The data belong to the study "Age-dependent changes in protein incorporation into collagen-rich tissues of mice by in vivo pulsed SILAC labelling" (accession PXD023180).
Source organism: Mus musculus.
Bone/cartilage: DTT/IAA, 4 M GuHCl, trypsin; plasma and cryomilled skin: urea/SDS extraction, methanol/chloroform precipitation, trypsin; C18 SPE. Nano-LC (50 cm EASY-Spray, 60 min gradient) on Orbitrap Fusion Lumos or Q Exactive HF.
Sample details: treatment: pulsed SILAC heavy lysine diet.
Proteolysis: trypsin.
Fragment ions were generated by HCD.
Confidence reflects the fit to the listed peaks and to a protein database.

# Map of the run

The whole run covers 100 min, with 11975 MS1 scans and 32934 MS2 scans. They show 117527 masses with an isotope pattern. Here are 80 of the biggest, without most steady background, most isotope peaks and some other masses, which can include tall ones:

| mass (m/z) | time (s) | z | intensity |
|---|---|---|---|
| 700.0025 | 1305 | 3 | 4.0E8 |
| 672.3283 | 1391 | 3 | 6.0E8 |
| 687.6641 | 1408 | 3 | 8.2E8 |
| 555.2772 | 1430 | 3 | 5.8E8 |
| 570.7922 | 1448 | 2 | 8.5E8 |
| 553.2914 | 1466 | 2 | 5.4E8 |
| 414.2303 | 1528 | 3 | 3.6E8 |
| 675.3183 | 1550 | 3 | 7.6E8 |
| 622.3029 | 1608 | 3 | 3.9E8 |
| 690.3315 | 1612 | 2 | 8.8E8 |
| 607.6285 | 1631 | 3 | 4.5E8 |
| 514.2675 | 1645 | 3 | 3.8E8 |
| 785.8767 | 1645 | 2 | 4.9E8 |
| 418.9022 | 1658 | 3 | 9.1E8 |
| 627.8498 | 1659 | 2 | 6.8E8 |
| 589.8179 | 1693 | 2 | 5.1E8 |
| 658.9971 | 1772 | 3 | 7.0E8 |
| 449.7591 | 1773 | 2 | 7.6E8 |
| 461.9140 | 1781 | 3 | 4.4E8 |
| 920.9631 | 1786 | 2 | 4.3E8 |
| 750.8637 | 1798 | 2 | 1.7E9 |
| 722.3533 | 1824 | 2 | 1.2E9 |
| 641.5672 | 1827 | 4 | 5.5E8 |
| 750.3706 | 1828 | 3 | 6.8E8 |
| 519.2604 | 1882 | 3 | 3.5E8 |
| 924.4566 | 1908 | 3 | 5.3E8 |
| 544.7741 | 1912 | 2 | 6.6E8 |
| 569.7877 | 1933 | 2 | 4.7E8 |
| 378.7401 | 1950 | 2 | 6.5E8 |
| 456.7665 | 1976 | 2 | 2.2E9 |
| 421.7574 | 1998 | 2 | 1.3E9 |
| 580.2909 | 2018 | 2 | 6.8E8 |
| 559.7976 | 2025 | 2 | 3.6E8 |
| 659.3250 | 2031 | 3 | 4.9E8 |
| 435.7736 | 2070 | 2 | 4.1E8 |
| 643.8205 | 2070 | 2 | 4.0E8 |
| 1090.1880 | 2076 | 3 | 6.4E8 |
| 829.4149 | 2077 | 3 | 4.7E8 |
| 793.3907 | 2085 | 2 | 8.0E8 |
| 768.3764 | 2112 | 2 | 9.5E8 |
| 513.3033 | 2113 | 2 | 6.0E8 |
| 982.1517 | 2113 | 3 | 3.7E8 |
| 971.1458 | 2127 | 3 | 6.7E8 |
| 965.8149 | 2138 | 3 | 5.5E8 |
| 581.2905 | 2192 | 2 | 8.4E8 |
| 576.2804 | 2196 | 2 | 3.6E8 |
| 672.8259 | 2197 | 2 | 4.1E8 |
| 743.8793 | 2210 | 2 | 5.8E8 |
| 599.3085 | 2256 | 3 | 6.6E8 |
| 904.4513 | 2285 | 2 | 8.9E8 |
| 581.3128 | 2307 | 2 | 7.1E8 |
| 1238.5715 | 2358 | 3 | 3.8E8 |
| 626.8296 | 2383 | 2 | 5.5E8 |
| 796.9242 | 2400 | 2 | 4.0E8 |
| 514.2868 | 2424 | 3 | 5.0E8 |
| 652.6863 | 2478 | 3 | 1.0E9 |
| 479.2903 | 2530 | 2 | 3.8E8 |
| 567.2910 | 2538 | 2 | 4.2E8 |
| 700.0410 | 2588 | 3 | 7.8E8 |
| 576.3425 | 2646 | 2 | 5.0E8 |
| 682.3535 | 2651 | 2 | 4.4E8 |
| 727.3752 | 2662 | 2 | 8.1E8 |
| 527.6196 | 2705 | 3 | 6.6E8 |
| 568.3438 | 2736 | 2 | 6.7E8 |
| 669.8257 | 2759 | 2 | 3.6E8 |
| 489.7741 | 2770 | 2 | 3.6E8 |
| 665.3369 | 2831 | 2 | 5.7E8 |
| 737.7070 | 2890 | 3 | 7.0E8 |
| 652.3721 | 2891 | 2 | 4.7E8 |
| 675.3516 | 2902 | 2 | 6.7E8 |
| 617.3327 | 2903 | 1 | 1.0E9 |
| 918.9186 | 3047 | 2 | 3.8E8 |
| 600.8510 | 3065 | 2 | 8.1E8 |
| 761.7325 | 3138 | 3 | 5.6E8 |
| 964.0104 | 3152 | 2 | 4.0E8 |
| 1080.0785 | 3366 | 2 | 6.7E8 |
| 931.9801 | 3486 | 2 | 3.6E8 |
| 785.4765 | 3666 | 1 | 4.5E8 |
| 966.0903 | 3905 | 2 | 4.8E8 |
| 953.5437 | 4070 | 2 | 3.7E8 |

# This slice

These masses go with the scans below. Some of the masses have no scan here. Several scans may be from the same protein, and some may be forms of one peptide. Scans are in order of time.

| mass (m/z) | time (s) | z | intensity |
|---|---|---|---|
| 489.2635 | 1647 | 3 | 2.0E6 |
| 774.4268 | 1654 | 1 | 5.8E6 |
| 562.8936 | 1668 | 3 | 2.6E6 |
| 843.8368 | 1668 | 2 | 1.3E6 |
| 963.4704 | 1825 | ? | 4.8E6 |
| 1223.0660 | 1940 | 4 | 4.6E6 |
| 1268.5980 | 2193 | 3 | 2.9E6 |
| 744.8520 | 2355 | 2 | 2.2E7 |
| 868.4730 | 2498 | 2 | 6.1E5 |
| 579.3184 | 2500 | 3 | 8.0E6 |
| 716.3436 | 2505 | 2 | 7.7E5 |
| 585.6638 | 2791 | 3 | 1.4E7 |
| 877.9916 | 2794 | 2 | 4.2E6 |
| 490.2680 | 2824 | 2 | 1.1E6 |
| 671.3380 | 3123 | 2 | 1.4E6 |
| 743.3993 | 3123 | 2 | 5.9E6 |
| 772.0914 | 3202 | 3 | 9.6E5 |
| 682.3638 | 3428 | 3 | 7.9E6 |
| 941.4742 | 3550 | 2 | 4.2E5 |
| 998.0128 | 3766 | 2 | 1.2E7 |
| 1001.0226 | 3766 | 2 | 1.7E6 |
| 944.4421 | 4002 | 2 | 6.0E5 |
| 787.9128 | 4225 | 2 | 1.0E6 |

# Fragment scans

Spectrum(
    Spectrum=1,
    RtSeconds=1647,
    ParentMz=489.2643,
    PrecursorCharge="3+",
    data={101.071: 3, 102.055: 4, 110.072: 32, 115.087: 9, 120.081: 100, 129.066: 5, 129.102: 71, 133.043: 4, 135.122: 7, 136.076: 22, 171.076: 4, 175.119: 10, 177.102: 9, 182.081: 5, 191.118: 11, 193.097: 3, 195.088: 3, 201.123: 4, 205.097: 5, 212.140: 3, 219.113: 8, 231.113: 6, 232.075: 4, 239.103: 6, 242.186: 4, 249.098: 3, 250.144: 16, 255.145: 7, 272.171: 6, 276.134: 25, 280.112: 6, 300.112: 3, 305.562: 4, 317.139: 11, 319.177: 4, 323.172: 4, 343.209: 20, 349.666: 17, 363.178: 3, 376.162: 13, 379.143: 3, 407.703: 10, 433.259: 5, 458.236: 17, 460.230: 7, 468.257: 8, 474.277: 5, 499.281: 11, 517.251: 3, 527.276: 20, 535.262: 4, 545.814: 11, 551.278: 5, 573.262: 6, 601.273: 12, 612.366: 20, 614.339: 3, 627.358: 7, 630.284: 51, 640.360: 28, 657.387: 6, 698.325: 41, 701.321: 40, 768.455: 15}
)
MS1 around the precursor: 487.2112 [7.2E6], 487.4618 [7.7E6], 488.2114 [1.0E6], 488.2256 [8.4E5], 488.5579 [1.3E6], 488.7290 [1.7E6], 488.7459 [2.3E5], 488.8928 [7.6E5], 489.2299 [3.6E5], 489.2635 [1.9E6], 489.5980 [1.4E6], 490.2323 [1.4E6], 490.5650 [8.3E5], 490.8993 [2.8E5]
Assignments: [(182.081, "y1"), (239.103, "y2"), (376.162, "y3"), (601.273, "y5"), (698.325, "y6"), (349.666, "y6²⁺"), (317.139, "b2"), (527.276, "b4"), (640.360, "b5"), (768.455, "b6"), (433.259, "b7²⁺"), (545.814, "b9²⁺"), (614.339, "b10²⁺"), (300.112, "b2-NH3"), (499.281, "a4"), (612.366, "a5"), (323.172, "int. PPQ"), (363.178, "int. PQH"), (460.230, "int. PPQH"), (517.251, "int. PPQHG"), (101.071, "imm Q"), (110.072, "imm H"), (133.043, "imm C(cam)"), (136.076, "imm Y")]
Possible sequences:
- RC[Carbamidomethyl]PILKPPQHGY	0.99

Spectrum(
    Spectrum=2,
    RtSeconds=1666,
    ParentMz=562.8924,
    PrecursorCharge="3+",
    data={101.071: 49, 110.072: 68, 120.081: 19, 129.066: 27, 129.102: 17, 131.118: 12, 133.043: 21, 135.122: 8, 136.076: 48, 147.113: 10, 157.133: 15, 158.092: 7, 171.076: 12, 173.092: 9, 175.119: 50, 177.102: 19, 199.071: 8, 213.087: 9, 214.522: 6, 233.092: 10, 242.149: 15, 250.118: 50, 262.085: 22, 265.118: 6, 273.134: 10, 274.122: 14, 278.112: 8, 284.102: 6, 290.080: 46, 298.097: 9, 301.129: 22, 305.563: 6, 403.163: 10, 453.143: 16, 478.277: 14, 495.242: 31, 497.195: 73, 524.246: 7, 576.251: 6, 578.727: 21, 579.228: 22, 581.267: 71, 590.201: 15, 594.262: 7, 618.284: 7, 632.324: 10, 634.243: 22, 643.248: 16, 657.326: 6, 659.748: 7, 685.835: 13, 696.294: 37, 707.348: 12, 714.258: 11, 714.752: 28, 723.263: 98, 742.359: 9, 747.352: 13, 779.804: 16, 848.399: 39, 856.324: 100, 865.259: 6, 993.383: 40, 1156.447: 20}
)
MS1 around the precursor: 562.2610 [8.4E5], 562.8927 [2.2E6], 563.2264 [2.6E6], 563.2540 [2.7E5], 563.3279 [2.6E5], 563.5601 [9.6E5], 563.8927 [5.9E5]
Assignments: [(175.119, "y1"), (524.246, "y4"), (581.267, "y5"), (696.294, "y6"), (856.324, "y7"), (993.383, "y8"), (497.195, "y8²⁺"), (1156.447, "y9"), (578.727, "y9²⁺"), (643.248, "y10²⁺"), (723.263, "y11²⁺"), (779.804, "y12²⁺"), (129.066, "b2"), (242.149, "b3"), (158.092, "y1-NH3"), (634.243, "y10-H2O²⁺"), (714.258, "y11-H2O²⁺"), (714.752, "y11-NH3²⁺"), (101.071, "a2"), (262.085, "int. C[Carbamidomethyl]E-CO"), (273.134, "int. YH-CO"), (274.122, "int. IC[Carbamidomethyl]"), (278.112, "int. GGY"), (290.080, "int. C[Carbamidomethyl]E"), (298.097, "int. HC[Carbamidomethyl]"), (301.129, "int. YH"), (403.163, "int. IC[Carbamidomethyl]E"), (453.143, "int. C[Carbamidomethyl]EY"), (590.201, "int. C[Carbamidomethyl]EYH"), (110.072, "imm H"), (133.043, "imm C(cam)"), (136.076, "imm Y"), (579.228, "y9²⁺ isotope")]
Possible sequences:
- GAIC[Carbamidomethyl]EYHC[Carbamidomethyl]DGGYER	0.99

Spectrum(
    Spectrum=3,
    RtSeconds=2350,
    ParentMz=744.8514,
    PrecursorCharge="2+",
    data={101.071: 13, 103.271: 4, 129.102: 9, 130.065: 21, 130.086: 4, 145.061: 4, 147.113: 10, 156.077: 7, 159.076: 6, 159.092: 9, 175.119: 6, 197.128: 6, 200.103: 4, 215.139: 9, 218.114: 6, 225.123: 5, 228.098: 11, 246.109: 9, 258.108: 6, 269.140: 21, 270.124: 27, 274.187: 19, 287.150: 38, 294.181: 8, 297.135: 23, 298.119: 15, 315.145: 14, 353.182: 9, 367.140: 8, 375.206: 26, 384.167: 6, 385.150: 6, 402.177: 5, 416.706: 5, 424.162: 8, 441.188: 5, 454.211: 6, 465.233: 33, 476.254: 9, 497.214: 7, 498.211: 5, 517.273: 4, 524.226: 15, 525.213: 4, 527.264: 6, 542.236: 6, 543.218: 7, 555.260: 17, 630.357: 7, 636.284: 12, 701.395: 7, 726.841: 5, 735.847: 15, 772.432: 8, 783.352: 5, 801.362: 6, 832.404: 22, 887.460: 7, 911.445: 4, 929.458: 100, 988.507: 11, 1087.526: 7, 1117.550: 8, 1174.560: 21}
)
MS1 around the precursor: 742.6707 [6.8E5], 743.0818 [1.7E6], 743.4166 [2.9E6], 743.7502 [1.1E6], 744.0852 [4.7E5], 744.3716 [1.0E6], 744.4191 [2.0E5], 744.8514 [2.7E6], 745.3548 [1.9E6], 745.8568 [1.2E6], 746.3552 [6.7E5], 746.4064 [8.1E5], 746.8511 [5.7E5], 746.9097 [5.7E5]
Assignments: [(147.113, "y1"), (375.206, "y3"), (476.254, "y4"), (636.284, "y5"), (832.404, "y7"), (416.706, "y7²⁺"), (929.458, "y8"), (465.233, "y8²⁺"), (1087.526, "y10"), (1174.560, "y11"), (315.145, "b2"), (402.177, "b3"), (129.102, "y1-H2O"), (130.086, "y1-NH3"), (911.445, "y8-H2O"), (297.135, "b2-H2O"), (298.119, "b2-NH3"), (384.167, "b3-H2O"), (385.150, "b3-NH3"), (441.188, "b4-H2O"), (542.236, "b5-H2O"), (543.218, "b5-NH3"), (101.071, "a1"), (287.150, "a2"), (735.847, "parent-H2O²⁺"), (145.061, "int. SG"), (159.076, "int. GT"), (197.128, "int. PV"), (228.098, "int. SGT-H2O"), (246.109, "int. SGT"), (294.181, "int. PPV"), (353.182, "int. GTPP"), (454.211, "int. PPVC[Carbamidomethyl]"), (555.260, "int. PPVC[Carbamidomethyl]T"), (159.092, "imm W")]
Possible sequences:
- QWSGTPPVC[Carbamidomethyl]TPMK	0.99

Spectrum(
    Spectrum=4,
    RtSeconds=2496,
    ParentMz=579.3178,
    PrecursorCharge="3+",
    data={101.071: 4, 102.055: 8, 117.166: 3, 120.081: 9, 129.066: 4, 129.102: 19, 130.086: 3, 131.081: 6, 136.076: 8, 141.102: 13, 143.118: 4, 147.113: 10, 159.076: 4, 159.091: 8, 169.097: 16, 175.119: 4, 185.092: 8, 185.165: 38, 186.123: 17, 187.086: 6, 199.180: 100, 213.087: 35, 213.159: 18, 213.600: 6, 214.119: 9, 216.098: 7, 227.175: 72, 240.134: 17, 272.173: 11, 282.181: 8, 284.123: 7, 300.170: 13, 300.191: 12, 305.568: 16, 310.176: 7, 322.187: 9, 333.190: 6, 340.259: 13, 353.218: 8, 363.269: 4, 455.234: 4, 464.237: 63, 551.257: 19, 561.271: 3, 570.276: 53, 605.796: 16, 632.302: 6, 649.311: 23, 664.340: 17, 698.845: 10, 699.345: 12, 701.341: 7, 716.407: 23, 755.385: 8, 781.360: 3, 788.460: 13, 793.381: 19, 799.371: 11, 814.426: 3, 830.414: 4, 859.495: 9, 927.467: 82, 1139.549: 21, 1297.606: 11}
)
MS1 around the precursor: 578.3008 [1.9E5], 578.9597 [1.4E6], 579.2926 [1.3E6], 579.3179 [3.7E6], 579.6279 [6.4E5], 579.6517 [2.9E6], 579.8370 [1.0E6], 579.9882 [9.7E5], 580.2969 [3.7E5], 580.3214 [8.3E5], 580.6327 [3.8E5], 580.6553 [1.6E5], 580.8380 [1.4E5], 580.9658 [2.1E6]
Assignments: [(147.113, "y1"), (310.176, "y2"), (830.414, "y6"), (927.467, "y7"), (464.237, "y7²⁺"), (1139.549, "y9"), (570.276, "y9²⁺"), (605.796, "y10²⁺"), (1297.606, "y11"), (649.311, "y11²⁺"), (698.845, "y12²⁺"), (755.385, "y13²⁺"), (227.175, "b2"), (340.259, "b3"), (129.102, "y1-H2O"), (130.086, "y1-NH3"), (455.234, "y7-H2O²⁺"), (561.271, "y9-H2O²⁺"), (199.180, "a2"), (131.081, "int. SA-CO"), (141.102, "int. AP-CO"), (159.076, "int. SA"), (169.097, "int. AP"), (185.092, "int. PS"), (185.165, "int. IV-CO"), (213.087, "int. PD"), (213.159, "int. IV"), (282.181, "int. IVS-H2O"), (284.123, "int. APD"), (300.191, "int. IVS"), (781.360, "int. PSNRYY"), (136.076, "imm Y"), (699.345, "y12²⁺ isotope")]
Possible sequences:
- LLIVSAPDPSNRYYK	0.99

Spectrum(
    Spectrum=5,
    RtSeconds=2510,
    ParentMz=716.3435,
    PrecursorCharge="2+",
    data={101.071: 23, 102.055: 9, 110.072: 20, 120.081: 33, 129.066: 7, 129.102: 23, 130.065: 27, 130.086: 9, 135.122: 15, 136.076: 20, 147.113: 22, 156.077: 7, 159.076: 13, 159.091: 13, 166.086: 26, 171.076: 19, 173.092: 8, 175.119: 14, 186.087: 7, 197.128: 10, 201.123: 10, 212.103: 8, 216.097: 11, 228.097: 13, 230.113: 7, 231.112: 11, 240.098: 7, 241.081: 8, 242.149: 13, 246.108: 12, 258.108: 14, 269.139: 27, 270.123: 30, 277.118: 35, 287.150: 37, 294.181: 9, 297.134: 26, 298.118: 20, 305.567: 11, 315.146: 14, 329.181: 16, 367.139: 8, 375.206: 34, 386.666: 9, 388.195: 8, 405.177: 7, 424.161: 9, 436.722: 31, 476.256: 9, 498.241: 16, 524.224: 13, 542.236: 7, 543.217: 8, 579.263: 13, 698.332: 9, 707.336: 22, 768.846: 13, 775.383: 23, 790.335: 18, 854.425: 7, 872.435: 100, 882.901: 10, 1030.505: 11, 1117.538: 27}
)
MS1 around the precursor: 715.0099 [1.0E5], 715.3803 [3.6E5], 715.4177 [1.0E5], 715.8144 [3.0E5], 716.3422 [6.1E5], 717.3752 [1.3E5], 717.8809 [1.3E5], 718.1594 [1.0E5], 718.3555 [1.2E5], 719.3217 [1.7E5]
Against scan 3, the neutral mass is about 57.02 Da lighter. Shared peaks include that scan's b2, y1, y3 and y4. Moved by the same mass, divided by the ion's charge: that scan's y5 to 579.263, y7 to 775.383, y7²⁺ to 388.195, y8 to 872.435, y8²⁺ to 436.722.
Assignments: [(147.113, "y1"), (375.206, "y3"), (476.256, "y4"), (579.263, "y5"), (775.383, "y7"), (388.195, "y7²⁺"), (872.435, "y8"), (436.722, "y8²⁺"), (1030.505, "y10"), (1117.538, "y11"), (315.146, "b2"), (129.102, "y1-H2O"), (130.086, "y1-NH3"), (854.425, "y8-H2O"), (297.134, "b2-H2O"), (298.118, "b2-NH3"), (542.236, "b5-H2O"), (543.217, "b5-NH3"), (101.071, "a1"), (287.150, "a2"), (707.336, "parent-H2O²⁺"), (159.076, "int. GT"), (197.128, "int. PV"), (228.097, "int. SGT-H2O"), (246.108, "int. SGT"), (294.181, "int. PPV"), (498.241, "int. PPVCT"), (159.091, "imm W")]
Possible sequences:
- QWSGTPPVCTPMK	0.99

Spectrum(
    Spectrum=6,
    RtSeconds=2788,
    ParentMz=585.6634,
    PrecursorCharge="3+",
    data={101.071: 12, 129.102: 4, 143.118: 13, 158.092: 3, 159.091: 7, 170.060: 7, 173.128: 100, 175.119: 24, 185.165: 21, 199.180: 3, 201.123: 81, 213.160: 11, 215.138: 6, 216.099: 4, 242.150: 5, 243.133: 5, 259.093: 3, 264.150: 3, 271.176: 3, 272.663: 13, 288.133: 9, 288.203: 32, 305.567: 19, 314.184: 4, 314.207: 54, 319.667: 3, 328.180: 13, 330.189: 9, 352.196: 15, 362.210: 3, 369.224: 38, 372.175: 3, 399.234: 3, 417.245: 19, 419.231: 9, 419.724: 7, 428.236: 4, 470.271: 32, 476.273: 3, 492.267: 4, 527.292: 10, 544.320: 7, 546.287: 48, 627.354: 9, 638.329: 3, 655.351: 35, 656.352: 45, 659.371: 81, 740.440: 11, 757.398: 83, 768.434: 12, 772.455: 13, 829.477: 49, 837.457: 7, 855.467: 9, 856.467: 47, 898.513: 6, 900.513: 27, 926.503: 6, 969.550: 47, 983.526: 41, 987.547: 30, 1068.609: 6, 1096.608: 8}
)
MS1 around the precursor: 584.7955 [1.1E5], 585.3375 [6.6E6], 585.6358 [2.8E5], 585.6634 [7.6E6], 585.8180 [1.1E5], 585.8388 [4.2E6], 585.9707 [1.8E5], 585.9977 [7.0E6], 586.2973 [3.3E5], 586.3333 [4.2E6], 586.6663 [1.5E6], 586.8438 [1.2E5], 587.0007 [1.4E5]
Assignments: [(175.119, "y1"), (288.203, "y2"), (417.245, "y3"), (546.287, "y4"), (659.371, "y5"), (330.189, "y5²⁺"), (772.455, "y6"), (829.477, "y7"), (900.513, "y8"), (987.547, "y9"), (399.234, "b3"), (527.292, "b4"), (264.150, "b4²⁺"), (655.351, "b5"), (328.180, "b5²⁺"), (768.434, "b6"), (855.467, "b7"), (428.236, "b7²⁺"), (926.503, "b8"), (983.526, "b9"), (492.267, "b9²⁺"), (1096.608, "b10"), (158.092, "y1-NH3"), (271.176, "y2-NH3"), (638.329, "b5-NH3"), (319.667, "b5-NH3²⁺"), (837.457, "b7-H2O"), (419.231, "b7-H2O²⁺"), (419.724, "b7-NH3²⁺"), (627.354, "a5"), (740.440, "a6"), (898.513, "a8"), (1068.609, "a10"), (215.138, "int. IE-CO"), (216.099, "int. SAG"), (242.150, "int. QL"), (243.133, "int. IE"), (259.093, "int. EE"), (372.175, "int. IEE"), (101.071, "imm Q")]
Possible sequences:
- IREQQLSAGIIEELR	0.99
Probably co-isolated: TVLVTWTPPR [z=2] - b2 201.123, b3 314.207, y3 369.224, y4 470.271, y5 656.352, y6 757.398, y7 856.467, y8 969.550

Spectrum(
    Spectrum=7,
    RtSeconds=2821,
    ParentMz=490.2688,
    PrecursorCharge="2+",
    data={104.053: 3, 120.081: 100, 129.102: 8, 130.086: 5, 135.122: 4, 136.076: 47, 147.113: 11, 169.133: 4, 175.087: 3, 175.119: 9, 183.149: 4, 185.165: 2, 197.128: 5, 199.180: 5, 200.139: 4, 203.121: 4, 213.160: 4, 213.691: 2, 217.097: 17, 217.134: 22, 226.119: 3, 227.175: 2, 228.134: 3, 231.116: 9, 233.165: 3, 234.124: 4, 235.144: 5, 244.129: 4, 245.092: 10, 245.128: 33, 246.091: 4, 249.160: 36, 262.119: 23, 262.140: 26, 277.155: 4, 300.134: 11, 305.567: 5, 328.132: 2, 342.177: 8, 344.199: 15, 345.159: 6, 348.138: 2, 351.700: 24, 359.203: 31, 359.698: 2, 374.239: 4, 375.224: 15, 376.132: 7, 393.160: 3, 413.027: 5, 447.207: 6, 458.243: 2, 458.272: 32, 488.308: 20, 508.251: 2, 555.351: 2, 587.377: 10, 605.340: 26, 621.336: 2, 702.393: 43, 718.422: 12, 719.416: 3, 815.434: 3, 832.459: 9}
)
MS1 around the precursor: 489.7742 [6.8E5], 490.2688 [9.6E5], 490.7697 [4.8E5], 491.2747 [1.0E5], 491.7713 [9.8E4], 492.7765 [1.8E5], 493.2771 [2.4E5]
Assignments: [(147.113, "y1"), (262.140, "y2"), (375.224, "y3"), (488.308, "y4"), (587.377, "y5"), (718.422, "y6"), (832.459, "y7"), (262.119, "b2"), (393.160, "b3"), (129.102, "y1-H2O"), (130.086, "y1-NH3"), (244.129, "y2-H2O"), (815.434, "y7-NH3"), (245.092, "b2-NH3"), (376.132, "b3-NH3"), (234.124, "a2"), (344.199, "int. MVL"), (345.159, "int. NMV"), (458.243, "int. NMVL"), (104.053, "imm M"), (120.081, "imm F")]
Possible sequences:
- FNMVLIDK	0.99

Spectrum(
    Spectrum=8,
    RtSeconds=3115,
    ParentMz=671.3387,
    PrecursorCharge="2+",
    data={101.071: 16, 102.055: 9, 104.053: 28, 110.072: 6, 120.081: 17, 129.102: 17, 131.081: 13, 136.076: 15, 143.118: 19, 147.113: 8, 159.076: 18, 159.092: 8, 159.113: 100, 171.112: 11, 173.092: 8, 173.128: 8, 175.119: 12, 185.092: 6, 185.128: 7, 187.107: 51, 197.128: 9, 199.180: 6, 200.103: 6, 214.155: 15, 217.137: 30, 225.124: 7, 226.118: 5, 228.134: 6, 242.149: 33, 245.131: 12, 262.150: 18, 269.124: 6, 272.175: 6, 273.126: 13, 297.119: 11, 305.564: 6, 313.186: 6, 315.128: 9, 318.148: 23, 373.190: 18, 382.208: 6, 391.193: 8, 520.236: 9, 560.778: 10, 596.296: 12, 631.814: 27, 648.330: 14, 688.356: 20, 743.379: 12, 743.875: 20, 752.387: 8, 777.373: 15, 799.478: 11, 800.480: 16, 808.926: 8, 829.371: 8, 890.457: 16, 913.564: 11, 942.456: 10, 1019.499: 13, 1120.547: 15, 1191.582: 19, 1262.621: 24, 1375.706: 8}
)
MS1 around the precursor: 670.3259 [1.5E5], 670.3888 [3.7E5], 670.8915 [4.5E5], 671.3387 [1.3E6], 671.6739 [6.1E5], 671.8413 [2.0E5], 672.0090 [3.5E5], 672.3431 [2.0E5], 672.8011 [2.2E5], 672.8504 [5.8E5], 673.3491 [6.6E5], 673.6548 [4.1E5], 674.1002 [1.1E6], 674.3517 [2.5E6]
Assignments: [(147.113, "y1"), (829.371, "y6"), (942.456, "y7"), (159.076, "b2"), (129.102, "y1-H2O"), (269.124, "b4-H2O"), (382.208, "b5-H2O"), (131.081, "a2"), (101.071, "imm Q"), (102.055, "imm E"), (120.081, "imm F"), (136.076, "imm Y")]
Possible sequences:
- SAAGLLDQFYEK	0.80

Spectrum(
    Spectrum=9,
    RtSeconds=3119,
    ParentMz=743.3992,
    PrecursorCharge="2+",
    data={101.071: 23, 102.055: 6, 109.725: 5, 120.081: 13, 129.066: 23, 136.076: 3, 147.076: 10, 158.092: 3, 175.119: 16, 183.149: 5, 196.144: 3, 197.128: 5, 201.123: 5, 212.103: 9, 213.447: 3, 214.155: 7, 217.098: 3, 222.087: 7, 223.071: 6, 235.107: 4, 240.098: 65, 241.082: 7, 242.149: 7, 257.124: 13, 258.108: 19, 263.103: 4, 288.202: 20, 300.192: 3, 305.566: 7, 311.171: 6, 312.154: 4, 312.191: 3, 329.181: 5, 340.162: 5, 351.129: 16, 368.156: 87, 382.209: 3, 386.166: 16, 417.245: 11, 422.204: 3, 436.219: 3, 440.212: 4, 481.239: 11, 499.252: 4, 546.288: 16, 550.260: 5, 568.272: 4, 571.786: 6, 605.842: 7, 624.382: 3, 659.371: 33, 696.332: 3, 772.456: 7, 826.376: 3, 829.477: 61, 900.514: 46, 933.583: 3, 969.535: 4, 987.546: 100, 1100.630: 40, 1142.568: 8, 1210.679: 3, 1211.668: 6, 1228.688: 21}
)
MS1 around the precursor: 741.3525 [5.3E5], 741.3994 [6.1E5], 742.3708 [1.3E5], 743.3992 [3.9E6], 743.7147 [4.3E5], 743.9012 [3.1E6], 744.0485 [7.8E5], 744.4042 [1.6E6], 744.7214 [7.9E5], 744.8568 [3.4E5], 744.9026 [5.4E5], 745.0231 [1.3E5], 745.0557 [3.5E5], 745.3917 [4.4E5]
Against scan 6, the neutral mass is about 269.18 Da lighter. Recurring here: scan 6's y2, y3, y4, y5, y6, y7, y8 and y9. Moved by the same mass: that scan's b4 to 258.108 (b2 here), b5 to 386.166 (b3 here), b6 to 499.252 (b4 here).
Assignments: [(175.119, "y1"), (288.202, "y2"), (417.245, "y3"), (546.288, "y4"), (659.371, "y5"), (772.456, "y6"), (829.477, "y7"), (900.514, "y8"), (987.546, "y9"), (1100.630, "y10"), (1228.688, "y11"), (258.108, "b2"), (386.166, "b3"), (499.252, "b4"), (158.092, "y1-NH3"), (969.535, "y9-H2O"), (1210.679, "y11-H2O"), (1211.668, "y11-NH3"), (605.842, "y11-H2O²⁺"), (240.098, "b2-H2O"), (241.082, "b2-NH3"), (368.156, "b3-H2O"), (481.239, "b4-H2O"), (568.272, "b5-H2O"), (696.332, "b7-H2O"), (102.055, "a1"), (129.066, "int. AG"), (201.123, "int. LS"), (214.155, "int. QL-CO"), (242.149, "int. QL"), (257.124, "int. QQ"), (311.171, "int. QLS-H2O"), (329.181, "int. QLS"), (101.071, "imm Q")]
Possible sequences:
- EQQLSAGIIEELR	0.99

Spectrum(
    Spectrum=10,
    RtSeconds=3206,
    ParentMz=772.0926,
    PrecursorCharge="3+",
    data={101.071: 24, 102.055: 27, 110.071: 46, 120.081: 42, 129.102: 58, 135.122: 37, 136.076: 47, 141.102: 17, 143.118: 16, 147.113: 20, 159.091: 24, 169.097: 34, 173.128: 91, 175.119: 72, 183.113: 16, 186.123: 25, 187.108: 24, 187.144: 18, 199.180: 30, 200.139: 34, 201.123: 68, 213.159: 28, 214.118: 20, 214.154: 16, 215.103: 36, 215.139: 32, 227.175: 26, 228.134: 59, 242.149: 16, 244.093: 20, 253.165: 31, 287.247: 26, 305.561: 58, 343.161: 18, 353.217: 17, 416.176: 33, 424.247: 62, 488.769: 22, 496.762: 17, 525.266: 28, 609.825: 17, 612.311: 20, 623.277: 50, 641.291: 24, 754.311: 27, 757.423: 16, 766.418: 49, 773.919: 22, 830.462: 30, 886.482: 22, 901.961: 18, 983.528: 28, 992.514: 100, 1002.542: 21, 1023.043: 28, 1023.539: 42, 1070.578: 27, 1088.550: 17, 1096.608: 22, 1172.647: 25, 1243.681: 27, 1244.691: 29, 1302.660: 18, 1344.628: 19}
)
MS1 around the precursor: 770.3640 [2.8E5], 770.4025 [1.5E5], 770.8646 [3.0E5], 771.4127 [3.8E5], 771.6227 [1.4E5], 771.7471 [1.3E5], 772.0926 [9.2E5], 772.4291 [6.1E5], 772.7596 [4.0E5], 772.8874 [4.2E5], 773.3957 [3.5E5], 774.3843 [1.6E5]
Against scan 6, this peptide measures about 559.29 Da heavier. The peaks in common include scan 6's b9, b10 and y1.
Assignments: [(175.119, "y1"), (424.247, "y6²⁺"), (488.769, "y7²⁺"), (773.919, "y13²⁺"), (830.462, "y14²⁺"), (1023.043, "y17²⁺"), (983.528, "b9"), (1096.608, "b10"), (1070.578, "b18²⁺"), (1088.550, "y8-NH3"), (253.165, "b2-NH3"), (766.418, "parent-NH3³⁺"), (242.149, "int. AGI"), (101.071, "imm Q"), (102.055, "imm E"), (120.081, "imm F"), (1023.539, "y17²⁺ isotope")]
Possible sequences:
- IREQQLSAGIIEELRQFQR	0.90

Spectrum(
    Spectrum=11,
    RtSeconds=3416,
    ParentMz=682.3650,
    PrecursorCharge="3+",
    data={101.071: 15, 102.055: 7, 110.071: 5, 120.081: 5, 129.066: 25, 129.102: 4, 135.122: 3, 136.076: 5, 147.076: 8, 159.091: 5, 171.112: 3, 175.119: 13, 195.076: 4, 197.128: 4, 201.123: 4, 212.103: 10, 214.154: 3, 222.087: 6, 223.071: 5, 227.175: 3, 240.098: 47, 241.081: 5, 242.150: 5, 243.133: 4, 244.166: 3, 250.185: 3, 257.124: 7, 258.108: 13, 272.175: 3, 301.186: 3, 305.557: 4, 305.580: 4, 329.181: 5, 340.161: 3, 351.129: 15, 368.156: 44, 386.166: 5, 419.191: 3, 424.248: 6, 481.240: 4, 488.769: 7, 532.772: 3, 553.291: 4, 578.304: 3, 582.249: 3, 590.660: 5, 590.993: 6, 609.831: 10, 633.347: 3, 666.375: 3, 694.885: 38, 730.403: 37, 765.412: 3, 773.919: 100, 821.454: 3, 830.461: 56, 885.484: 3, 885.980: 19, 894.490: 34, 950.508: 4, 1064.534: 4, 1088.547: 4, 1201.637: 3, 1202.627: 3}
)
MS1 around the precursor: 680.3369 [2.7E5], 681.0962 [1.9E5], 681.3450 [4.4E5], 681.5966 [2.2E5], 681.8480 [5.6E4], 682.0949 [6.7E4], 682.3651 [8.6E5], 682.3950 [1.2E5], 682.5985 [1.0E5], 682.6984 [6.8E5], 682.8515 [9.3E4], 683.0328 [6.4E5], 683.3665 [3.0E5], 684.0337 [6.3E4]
Compared with scan 10, this peptide measures about 269.18 Da lighter. Shared peaks include scan 10's y1, y6²⁺, y7²⁺, y13²⁺ and y14²⁺.
Assignments: [(175.119, "y1"), (578.304, "y4"), (424.248, "y6²⁺"), (488.769, "y7²⁺"), (553.291, "y8²⁺"), (609.831, "y9²⁺"), (666.375, "y10²⁺"), (694.885, "y11²⁺"), (730.403, "y12²⁺"), (773.919, "y13²⁺"), (830.461, "y14²⁺"), (894.490, "y15²⁺"), (258.108, "b2"), (386.166, "b3"), (1088.547, "y8-NH3"), (1201.637, "y9-NH3"), (765.412, "y13-NH3²⁺"), (821.454, "y14-H2O²⁺"), (885.484, "y15-H2O²⁺"), (885.980, "y15-NH3²⁺"), (240.098, "b2-H2O"), (241.081, "b2-NH3"), (368.156, "b3-H2O"), (481.240, "b4-H2O"), (102.055, "a1"), (129.066, "int. AG"), (171.112, "int. GI"), (201.123, "int. LS"), (214.154, "int. QL-CO"), (227.175, "int. II"), (242.150, "int. QL"), (243.133, "int. IE"), (257.124, "int. QQ"), (329.181, "int. QLS"), (101.071, "imm Q"), (120.081, "imm F")]
Possible sequences:
- EQQLSAGIIEELRQFQR	0.99

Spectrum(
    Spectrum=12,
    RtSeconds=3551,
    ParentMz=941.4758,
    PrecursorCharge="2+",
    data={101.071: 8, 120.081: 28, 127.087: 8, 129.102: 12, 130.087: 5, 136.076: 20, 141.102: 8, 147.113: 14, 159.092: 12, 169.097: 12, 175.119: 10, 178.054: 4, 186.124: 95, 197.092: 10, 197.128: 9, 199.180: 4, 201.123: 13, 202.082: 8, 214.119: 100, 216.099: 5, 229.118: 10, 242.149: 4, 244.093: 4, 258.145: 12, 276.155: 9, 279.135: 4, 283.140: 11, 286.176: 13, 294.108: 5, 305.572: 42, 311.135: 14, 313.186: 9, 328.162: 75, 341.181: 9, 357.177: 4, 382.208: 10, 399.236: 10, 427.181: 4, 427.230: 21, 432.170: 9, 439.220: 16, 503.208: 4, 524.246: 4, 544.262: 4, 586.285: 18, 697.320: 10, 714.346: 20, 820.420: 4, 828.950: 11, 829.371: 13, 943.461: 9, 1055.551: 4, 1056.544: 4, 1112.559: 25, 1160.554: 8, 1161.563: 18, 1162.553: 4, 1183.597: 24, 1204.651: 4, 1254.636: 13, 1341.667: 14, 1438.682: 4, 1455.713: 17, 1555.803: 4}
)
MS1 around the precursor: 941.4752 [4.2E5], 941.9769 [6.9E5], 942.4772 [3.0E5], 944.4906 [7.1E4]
Assignments: [(147.113, "y1"), (276.155, "y2"), (439.220, "y3"), (586.285, "y4"), (714.346, "y5"), (829.371, "y6"), (1055.551, "y8"), (1112.559, "y9"), (1183.597, "y10"), (1254.636, "y11"), (1341.667, "y12"), (1455.713, "y13"), (214.119, "b2"), (328.162, "b3"), (427.230, "b4"), (129.102, "y1-H2O"), (130.087, "y1-NH3"), (258.145, "y2-H2O"), (697.320, "y5-NH3"), (1438.682, "y13-NH3"), (197.092, "b2-NH3"), (311.135, "b3-NH3"), (524.246, "b5-NH3"), (186.124, "a2"), (399.236, "a4"), (201.123, "int. LD-CO"), (202.082, "int. NS"), (216.099, "int. DQ-CO"), (229.118, "int. LD"), (242.149, "int. AGL"), (244.093, "int. DQ"), (313.186, "int. VNV"), (357.177, "int. LDQ"), (101.071, "imm Q"), (120.081, "imm F"), (136.076, "imm Y")]
Possible sequences:
- NVNVNSAAGLLDQFYEK	0.90

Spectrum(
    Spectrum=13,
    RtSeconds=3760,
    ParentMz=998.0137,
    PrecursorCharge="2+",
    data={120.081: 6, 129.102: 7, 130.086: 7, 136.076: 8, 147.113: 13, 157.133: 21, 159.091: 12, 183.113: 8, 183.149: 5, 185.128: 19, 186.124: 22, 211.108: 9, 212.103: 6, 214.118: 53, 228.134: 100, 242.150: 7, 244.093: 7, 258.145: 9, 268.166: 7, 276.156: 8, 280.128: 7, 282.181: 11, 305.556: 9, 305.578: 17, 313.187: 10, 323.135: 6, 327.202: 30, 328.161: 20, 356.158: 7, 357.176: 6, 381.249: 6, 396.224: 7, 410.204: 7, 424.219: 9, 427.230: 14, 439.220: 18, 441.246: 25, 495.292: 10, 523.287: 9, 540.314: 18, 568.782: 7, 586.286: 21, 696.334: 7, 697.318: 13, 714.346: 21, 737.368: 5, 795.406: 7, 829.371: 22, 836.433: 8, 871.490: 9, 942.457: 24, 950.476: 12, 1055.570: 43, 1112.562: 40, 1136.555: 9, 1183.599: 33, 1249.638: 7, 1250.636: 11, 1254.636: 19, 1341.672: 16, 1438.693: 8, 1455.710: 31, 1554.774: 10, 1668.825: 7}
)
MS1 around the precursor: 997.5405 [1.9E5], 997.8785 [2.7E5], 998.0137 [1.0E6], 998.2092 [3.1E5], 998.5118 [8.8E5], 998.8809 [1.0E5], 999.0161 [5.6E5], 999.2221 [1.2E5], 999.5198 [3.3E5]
Compared with scan 12, the neutral mass is about 113.08 Da heavier. Shared peaks include that scan's y4, y5, y6, y9, y10, y11, y12 and y13. Shifted by that mass: that scan's b2 to 327.202 (b3 here), b3 to 441.246 (b4 here), b4 to 540.314 (b5 here).
Assignments: [(147.113, "y1"), (276.156, "y2"), (439.220, "y3"), (586.286, "y4"), (714.346, "y5"), (829.371, "y6"), (942.457, "y7"), (1112.562, "y9"), (1183.599, "y10"), (1254.636, "y11"), (1341.672, "y12"), (1455.710, "y13"), (1554.774, "y14"), (1668.825, "y15"), (228.134, "b2"), (327.202, "b3"), (441.246, "b4"), (540.314, "b5"), (129.102, "y1-H2O"), (130.086, "y1-NH3"), (258.145, "y2-H2O"), (696.334, "y5-H2O"), (697.318, "y5-NH3"), (1438.693, "y13-NH3"), (211.108, "b2-NH3"), (424.219, "b4-NH3"), (523.287, "b5-NH3"), (795.406, "b8-NH3"), (186.124, "int. NV-CO"), (214.118, "int. NV"), (242.150, "int. AGL"), (244.093, "int. DQ"), (313.187, "int. VNV"), (328.161, "int. NVN"), (357.176, "int. LDQ"), (427.230, "int. NVNV"), (120.081, "imm F"), (136.076, "imm Y")]
Possible sequences:
- INVNVNSAAGLLDQFYEK	0.99

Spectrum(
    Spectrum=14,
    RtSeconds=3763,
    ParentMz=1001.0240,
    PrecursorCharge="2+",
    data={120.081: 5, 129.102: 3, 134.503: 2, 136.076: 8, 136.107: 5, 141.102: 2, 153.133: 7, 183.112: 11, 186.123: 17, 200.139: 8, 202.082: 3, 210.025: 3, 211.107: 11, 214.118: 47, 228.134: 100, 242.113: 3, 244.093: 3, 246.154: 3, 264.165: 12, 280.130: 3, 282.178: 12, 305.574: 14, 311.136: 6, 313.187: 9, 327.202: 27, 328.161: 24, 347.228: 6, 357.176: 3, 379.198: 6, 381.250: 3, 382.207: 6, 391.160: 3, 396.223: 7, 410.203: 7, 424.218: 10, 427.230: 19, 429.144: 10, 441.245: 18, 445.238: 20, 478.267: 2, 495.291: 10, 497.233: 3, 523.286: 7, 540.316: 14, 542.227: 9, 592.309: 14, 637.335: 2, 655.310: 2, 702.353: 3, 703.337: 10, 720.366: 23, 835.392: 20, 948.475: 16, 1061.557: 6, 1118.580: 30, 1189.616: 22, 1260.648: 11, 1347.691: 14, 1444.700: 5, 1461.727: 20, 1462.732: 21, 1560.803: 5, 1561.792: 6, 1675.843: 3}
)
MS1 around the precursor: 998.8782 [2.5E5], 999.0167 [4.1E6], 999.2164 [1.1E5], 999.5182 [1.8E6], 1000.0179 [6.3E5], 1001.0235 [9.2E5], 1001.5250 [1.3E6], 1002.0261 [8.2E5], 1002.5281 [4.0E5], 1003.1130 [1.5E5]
Relative to scan 13, the neutral mass is about 6.02 Da heavier. The peaks in common include scan 13's b2, b3, b4 and b5. Shifted by that mass: that scan's y1 to 153.133, y2 to 282.178, y3 to 445.238, y4 to 592.309, y5 to 720.366.
Assignments: [(153.133, "y1"), (282.178, "y2"), (445.238, "y3"), (592.309, "y4"), (720.366, "y5"), (835.392, "y6"), (948.475, "y7"), (1061.557, "y8"), (1118.580, "y9"), (1189.616, "y10"), (1260.648, "y11"), (1347.691, "y12"), (1461.727, "y13"), (1560.803, "y14"), (228.134, "b2"), (327.202, "b3"), (441.245, "b4"), (540.316, "b5"), (136.107, "y1-NH3"), (264.165, "y2-H2O"), (427.230, "y3-H2O"), (702.353, "y5-H2O"), (703.337, "y5-NH3"), (1444.700, "y13-NH3"), (211.107, "b2-NH3"), (424.218, "b4-NH3"), (523.286, "b5-NH3"), (637.335, "b6-NH3"), (200.139, "a2"), (186.123, "int. NV-CO"), (202.082, "int. NS"), (214.118, "int. NV"), (244.093, "int. DQ"), (311.136, "int. FY"), (313.187, "int. VNV"), (328.161, "int. NVN"), (357.176, "int. LDQ"), (391.160, "int. DQF"), (120.081, "imm F"), (136.076, "imm Y"), (1462.732, "y13 isotope")]
Possible sequences:
- INVNVNSAAGLLDQFYEK[Label:13C(6)]	0.99

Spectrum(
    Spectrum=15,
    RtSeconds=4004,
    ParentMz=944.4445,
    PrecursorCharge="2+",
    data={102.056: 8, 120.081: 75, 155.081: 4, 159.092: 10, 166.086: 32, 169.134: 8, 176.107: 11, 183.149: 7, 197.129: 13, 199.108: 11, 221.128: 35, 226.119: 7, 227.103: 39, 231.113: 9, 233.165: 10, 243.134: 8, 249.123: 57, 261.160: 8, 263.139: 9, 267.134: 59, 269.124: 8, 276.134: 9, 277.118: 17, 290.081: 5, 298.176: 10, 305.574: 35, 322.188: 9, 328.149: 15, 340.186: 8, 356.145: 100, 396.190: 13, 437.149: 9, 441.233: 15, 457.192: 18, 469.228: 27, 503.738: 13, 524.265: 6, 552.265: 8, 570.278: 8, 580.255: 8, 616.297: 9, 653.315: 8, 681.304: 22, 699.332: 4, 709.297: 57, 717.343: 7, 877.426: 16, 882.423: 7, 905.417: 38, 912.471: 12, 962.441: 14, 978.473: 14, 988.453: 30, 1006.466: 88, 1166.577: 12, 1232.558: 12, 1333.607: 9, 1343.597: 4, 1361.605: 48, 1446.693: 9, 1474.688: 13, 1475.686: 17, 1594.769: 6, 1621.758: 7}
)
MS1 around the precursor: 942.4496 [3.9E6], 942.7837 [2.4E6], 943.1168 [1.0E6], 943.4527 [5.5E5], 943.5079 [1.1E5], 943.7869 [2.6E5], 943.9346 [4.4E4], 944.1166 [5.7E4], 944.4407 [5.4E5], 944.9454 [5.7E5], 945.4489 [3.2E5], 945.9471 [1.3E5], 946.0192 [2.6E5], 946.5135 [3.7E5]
Assignments: [(166.086, "y1"), (267.134, "y2"), (882.423, "y7"), (580.255, "b4"), (709.297, "b5"), (905.417, "b7"), (1006.466, "b8"), (503.738, "b8²⁺"), (552.265, "b9²⁺"), (1232.558, "b10"), (1361.605, "b11"), (681.304, "b11²⁺"), (1474.688, "b12"), (1621.758, "b13"), (249.123, "y2-H2O"), (396.190, "y3-H2O"), (269.124, "b2-NH3"), (988.453, "b8-H2O"), (1343.597, "b11-H2O"), (102.056, "a1"), (877.426, "a7"), (978.473, "a8"), (1333.607, "a11"), (1446.693, "a12"), (169.134, "int. PV-CO"), (197.129, "int. PV"), (199.108, "int. TP"), (227.103, "int. EP"), (233.165, "int. IF-CO"), (243.134, "int. EI"), (261.160, "int. IF"), (298.176, "int. PVT"), (328.149, "int. TPE"), (356.145, "int. PEE"), (457.192, "int. TPEE"), (469.228, "int. PEEI"), (616.297, "int. PEEIF"), (653.315, "int. PVTPEE"), (717.343, "int. PEEIFT"), (120.081, "imm F"), (1475.686, "b12 isotope")]
Possible sequences:
- ERYMEPVTPEEIFTF	0.99

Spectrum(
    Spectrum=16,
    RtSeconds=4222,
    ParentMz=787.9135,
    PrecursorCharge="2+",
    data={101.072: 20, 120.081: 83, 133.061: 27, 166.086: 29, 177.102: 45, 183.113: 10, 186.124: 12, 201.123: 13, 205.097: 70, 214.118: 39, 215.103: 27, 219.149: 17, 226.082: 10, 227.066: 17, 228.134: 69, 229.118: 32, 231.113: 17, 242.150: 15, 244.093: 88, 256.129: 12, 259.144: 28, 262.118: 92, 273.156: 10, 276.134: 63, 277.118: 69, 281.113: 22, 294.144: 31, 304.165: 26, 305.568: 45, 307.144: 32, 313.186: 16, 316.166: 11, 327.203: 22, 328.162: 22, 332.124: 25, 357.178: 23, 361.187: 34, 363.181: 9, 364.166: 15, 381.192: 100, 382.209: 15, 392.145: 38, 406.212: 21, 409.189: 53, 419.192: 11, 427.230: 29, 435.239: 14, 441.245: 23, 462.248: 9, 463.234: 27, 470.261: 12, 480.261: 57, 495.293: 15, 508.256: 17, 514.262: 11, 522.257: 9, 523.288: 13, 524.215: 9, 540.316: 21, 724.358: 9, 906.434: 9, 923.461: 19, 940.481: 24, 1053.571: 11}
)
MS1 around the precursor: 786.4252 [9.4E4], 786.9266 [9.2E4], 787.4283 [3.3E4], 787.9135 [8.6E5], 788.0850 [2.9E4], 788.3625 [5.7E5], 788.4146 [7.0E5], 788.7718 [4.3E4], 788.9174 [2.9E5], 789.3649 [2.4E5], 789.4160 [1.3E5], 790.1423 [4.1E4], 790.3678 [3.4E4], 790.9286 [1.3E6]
Relative to scan 13, this peptide measures about 420.20 Da lighter. The peaks in common include that scan's b2, b3, b4 and b5. Moved by the same mass: that scan's y4 to 166.086 (y1 here), y5 to 294.144 (y2 here), y7 to 522.257 (y4 here).
Assignments: [(166.086, "y1"), (294.144, "y2"), (522.257, "y4"), (228.134, "b2"), (327.203, "b3"), (441.245, "b4"), (540.316, "b5"), (940.481, "b10"), (1053.571, "b11"), (276.134, "y2-H2O"), (277.118, "y2-NH3"), (392.145, "y3-NH3"), (523.288, "b5-NH3"), (724.358, "b7-NH3"), (923.461, "b10-NH3"), (242.150, "int. AGL"), (313.186, "int. VNV"), (328.162, "int. NVN"), (357.178, "int. LDQ"), (427.230, "int. NVNV"), (470.261, "int. LLDQ"), (101.072, "imm Q"), (120.081, "imm F")]
Possible sequences:
- INVNVNSAAGLLDQF	0.99

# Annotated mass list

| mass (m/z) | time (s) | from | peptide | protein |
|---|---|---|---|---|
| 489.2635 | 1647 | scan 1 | RC[Carbamidomethyl]PILKPPQHGY | Srpx2 |
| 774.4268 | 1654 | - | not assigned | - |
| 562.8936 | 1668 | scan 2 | GAIC[Carbamidomethyl]EYHC[Carbamidomethyl]DGGYER | Srpx2 |
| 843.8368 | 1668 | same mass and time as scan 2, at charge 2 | GAIC[Carbamidomethyl]EYHC[Carbamidomethyl]DGGYER | Srpx2 |
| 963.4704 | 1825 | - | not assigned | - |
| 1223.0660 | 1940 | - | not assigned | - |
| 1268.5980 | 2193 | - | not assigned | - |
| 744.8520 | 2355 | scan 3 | QWSGTPPVC[Carbamidomethyl]TPMK | Srpx2 |
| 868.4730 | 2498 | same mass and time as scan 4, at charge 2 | LLIVSAPDPSNRYYK | Srpx2 |
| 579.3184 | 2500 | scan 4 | LLIVSAPDPSNRYYK | Srpx2 |
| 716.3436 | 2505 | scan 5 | QWSGTPPVCTPMK | Srpx2 |
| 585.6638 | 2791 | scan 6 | IREQQLSAGIIEELR | Srpx2 |
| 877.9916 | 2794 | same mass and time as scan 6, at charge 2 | IREQQLSAGIIEELR | Srpx2 |
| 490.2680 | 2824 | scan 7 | FNMVLIDK | Srpx2 |
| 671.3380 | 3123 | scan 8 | SAAGLLDQFYEK (uncertain) | Srpx2, if the peptide is right |
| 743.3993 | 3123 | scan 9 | EQQLSAGIIEELR | Srpx2 |
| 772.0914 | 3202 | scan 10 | IREQQLSAGIIEELRQFQR | Srpx2 |
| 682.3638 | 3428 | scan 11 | EQQLSAGIIEELRQFQR | Srpx2 |
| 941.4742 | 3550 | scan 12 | NVNVNSAAGLLDQFYEK | Srpx2 |
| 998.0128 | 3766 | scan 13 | INVNVNSAAGLLDQFYEK | Srpx2 |
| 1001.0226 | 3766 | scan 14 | INVNVNSAAGLLDQFYEK[Label:13C(6)] | Srpx2 |
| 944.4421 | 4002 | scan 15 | ERYMEPVTPEEIFTF | Srpx2 |
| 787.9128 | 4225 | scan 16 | INVNVNSAAGLLDQF | Srpx2 |

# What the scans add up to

- Scans 1, 2, 3, 4, 5, 6, 7, 9, 10, 11, 12, 13, 14, 15 and 16: 13 peptides of Sushi repeat-containing protein SRPX2 (Srpx2, Q8R054). These scans cover residues 266-277, 288-301, 314-344, 347-361, 395-413, 419-426 and 432-446 of its 468 residues. Scan 8 may belong here too.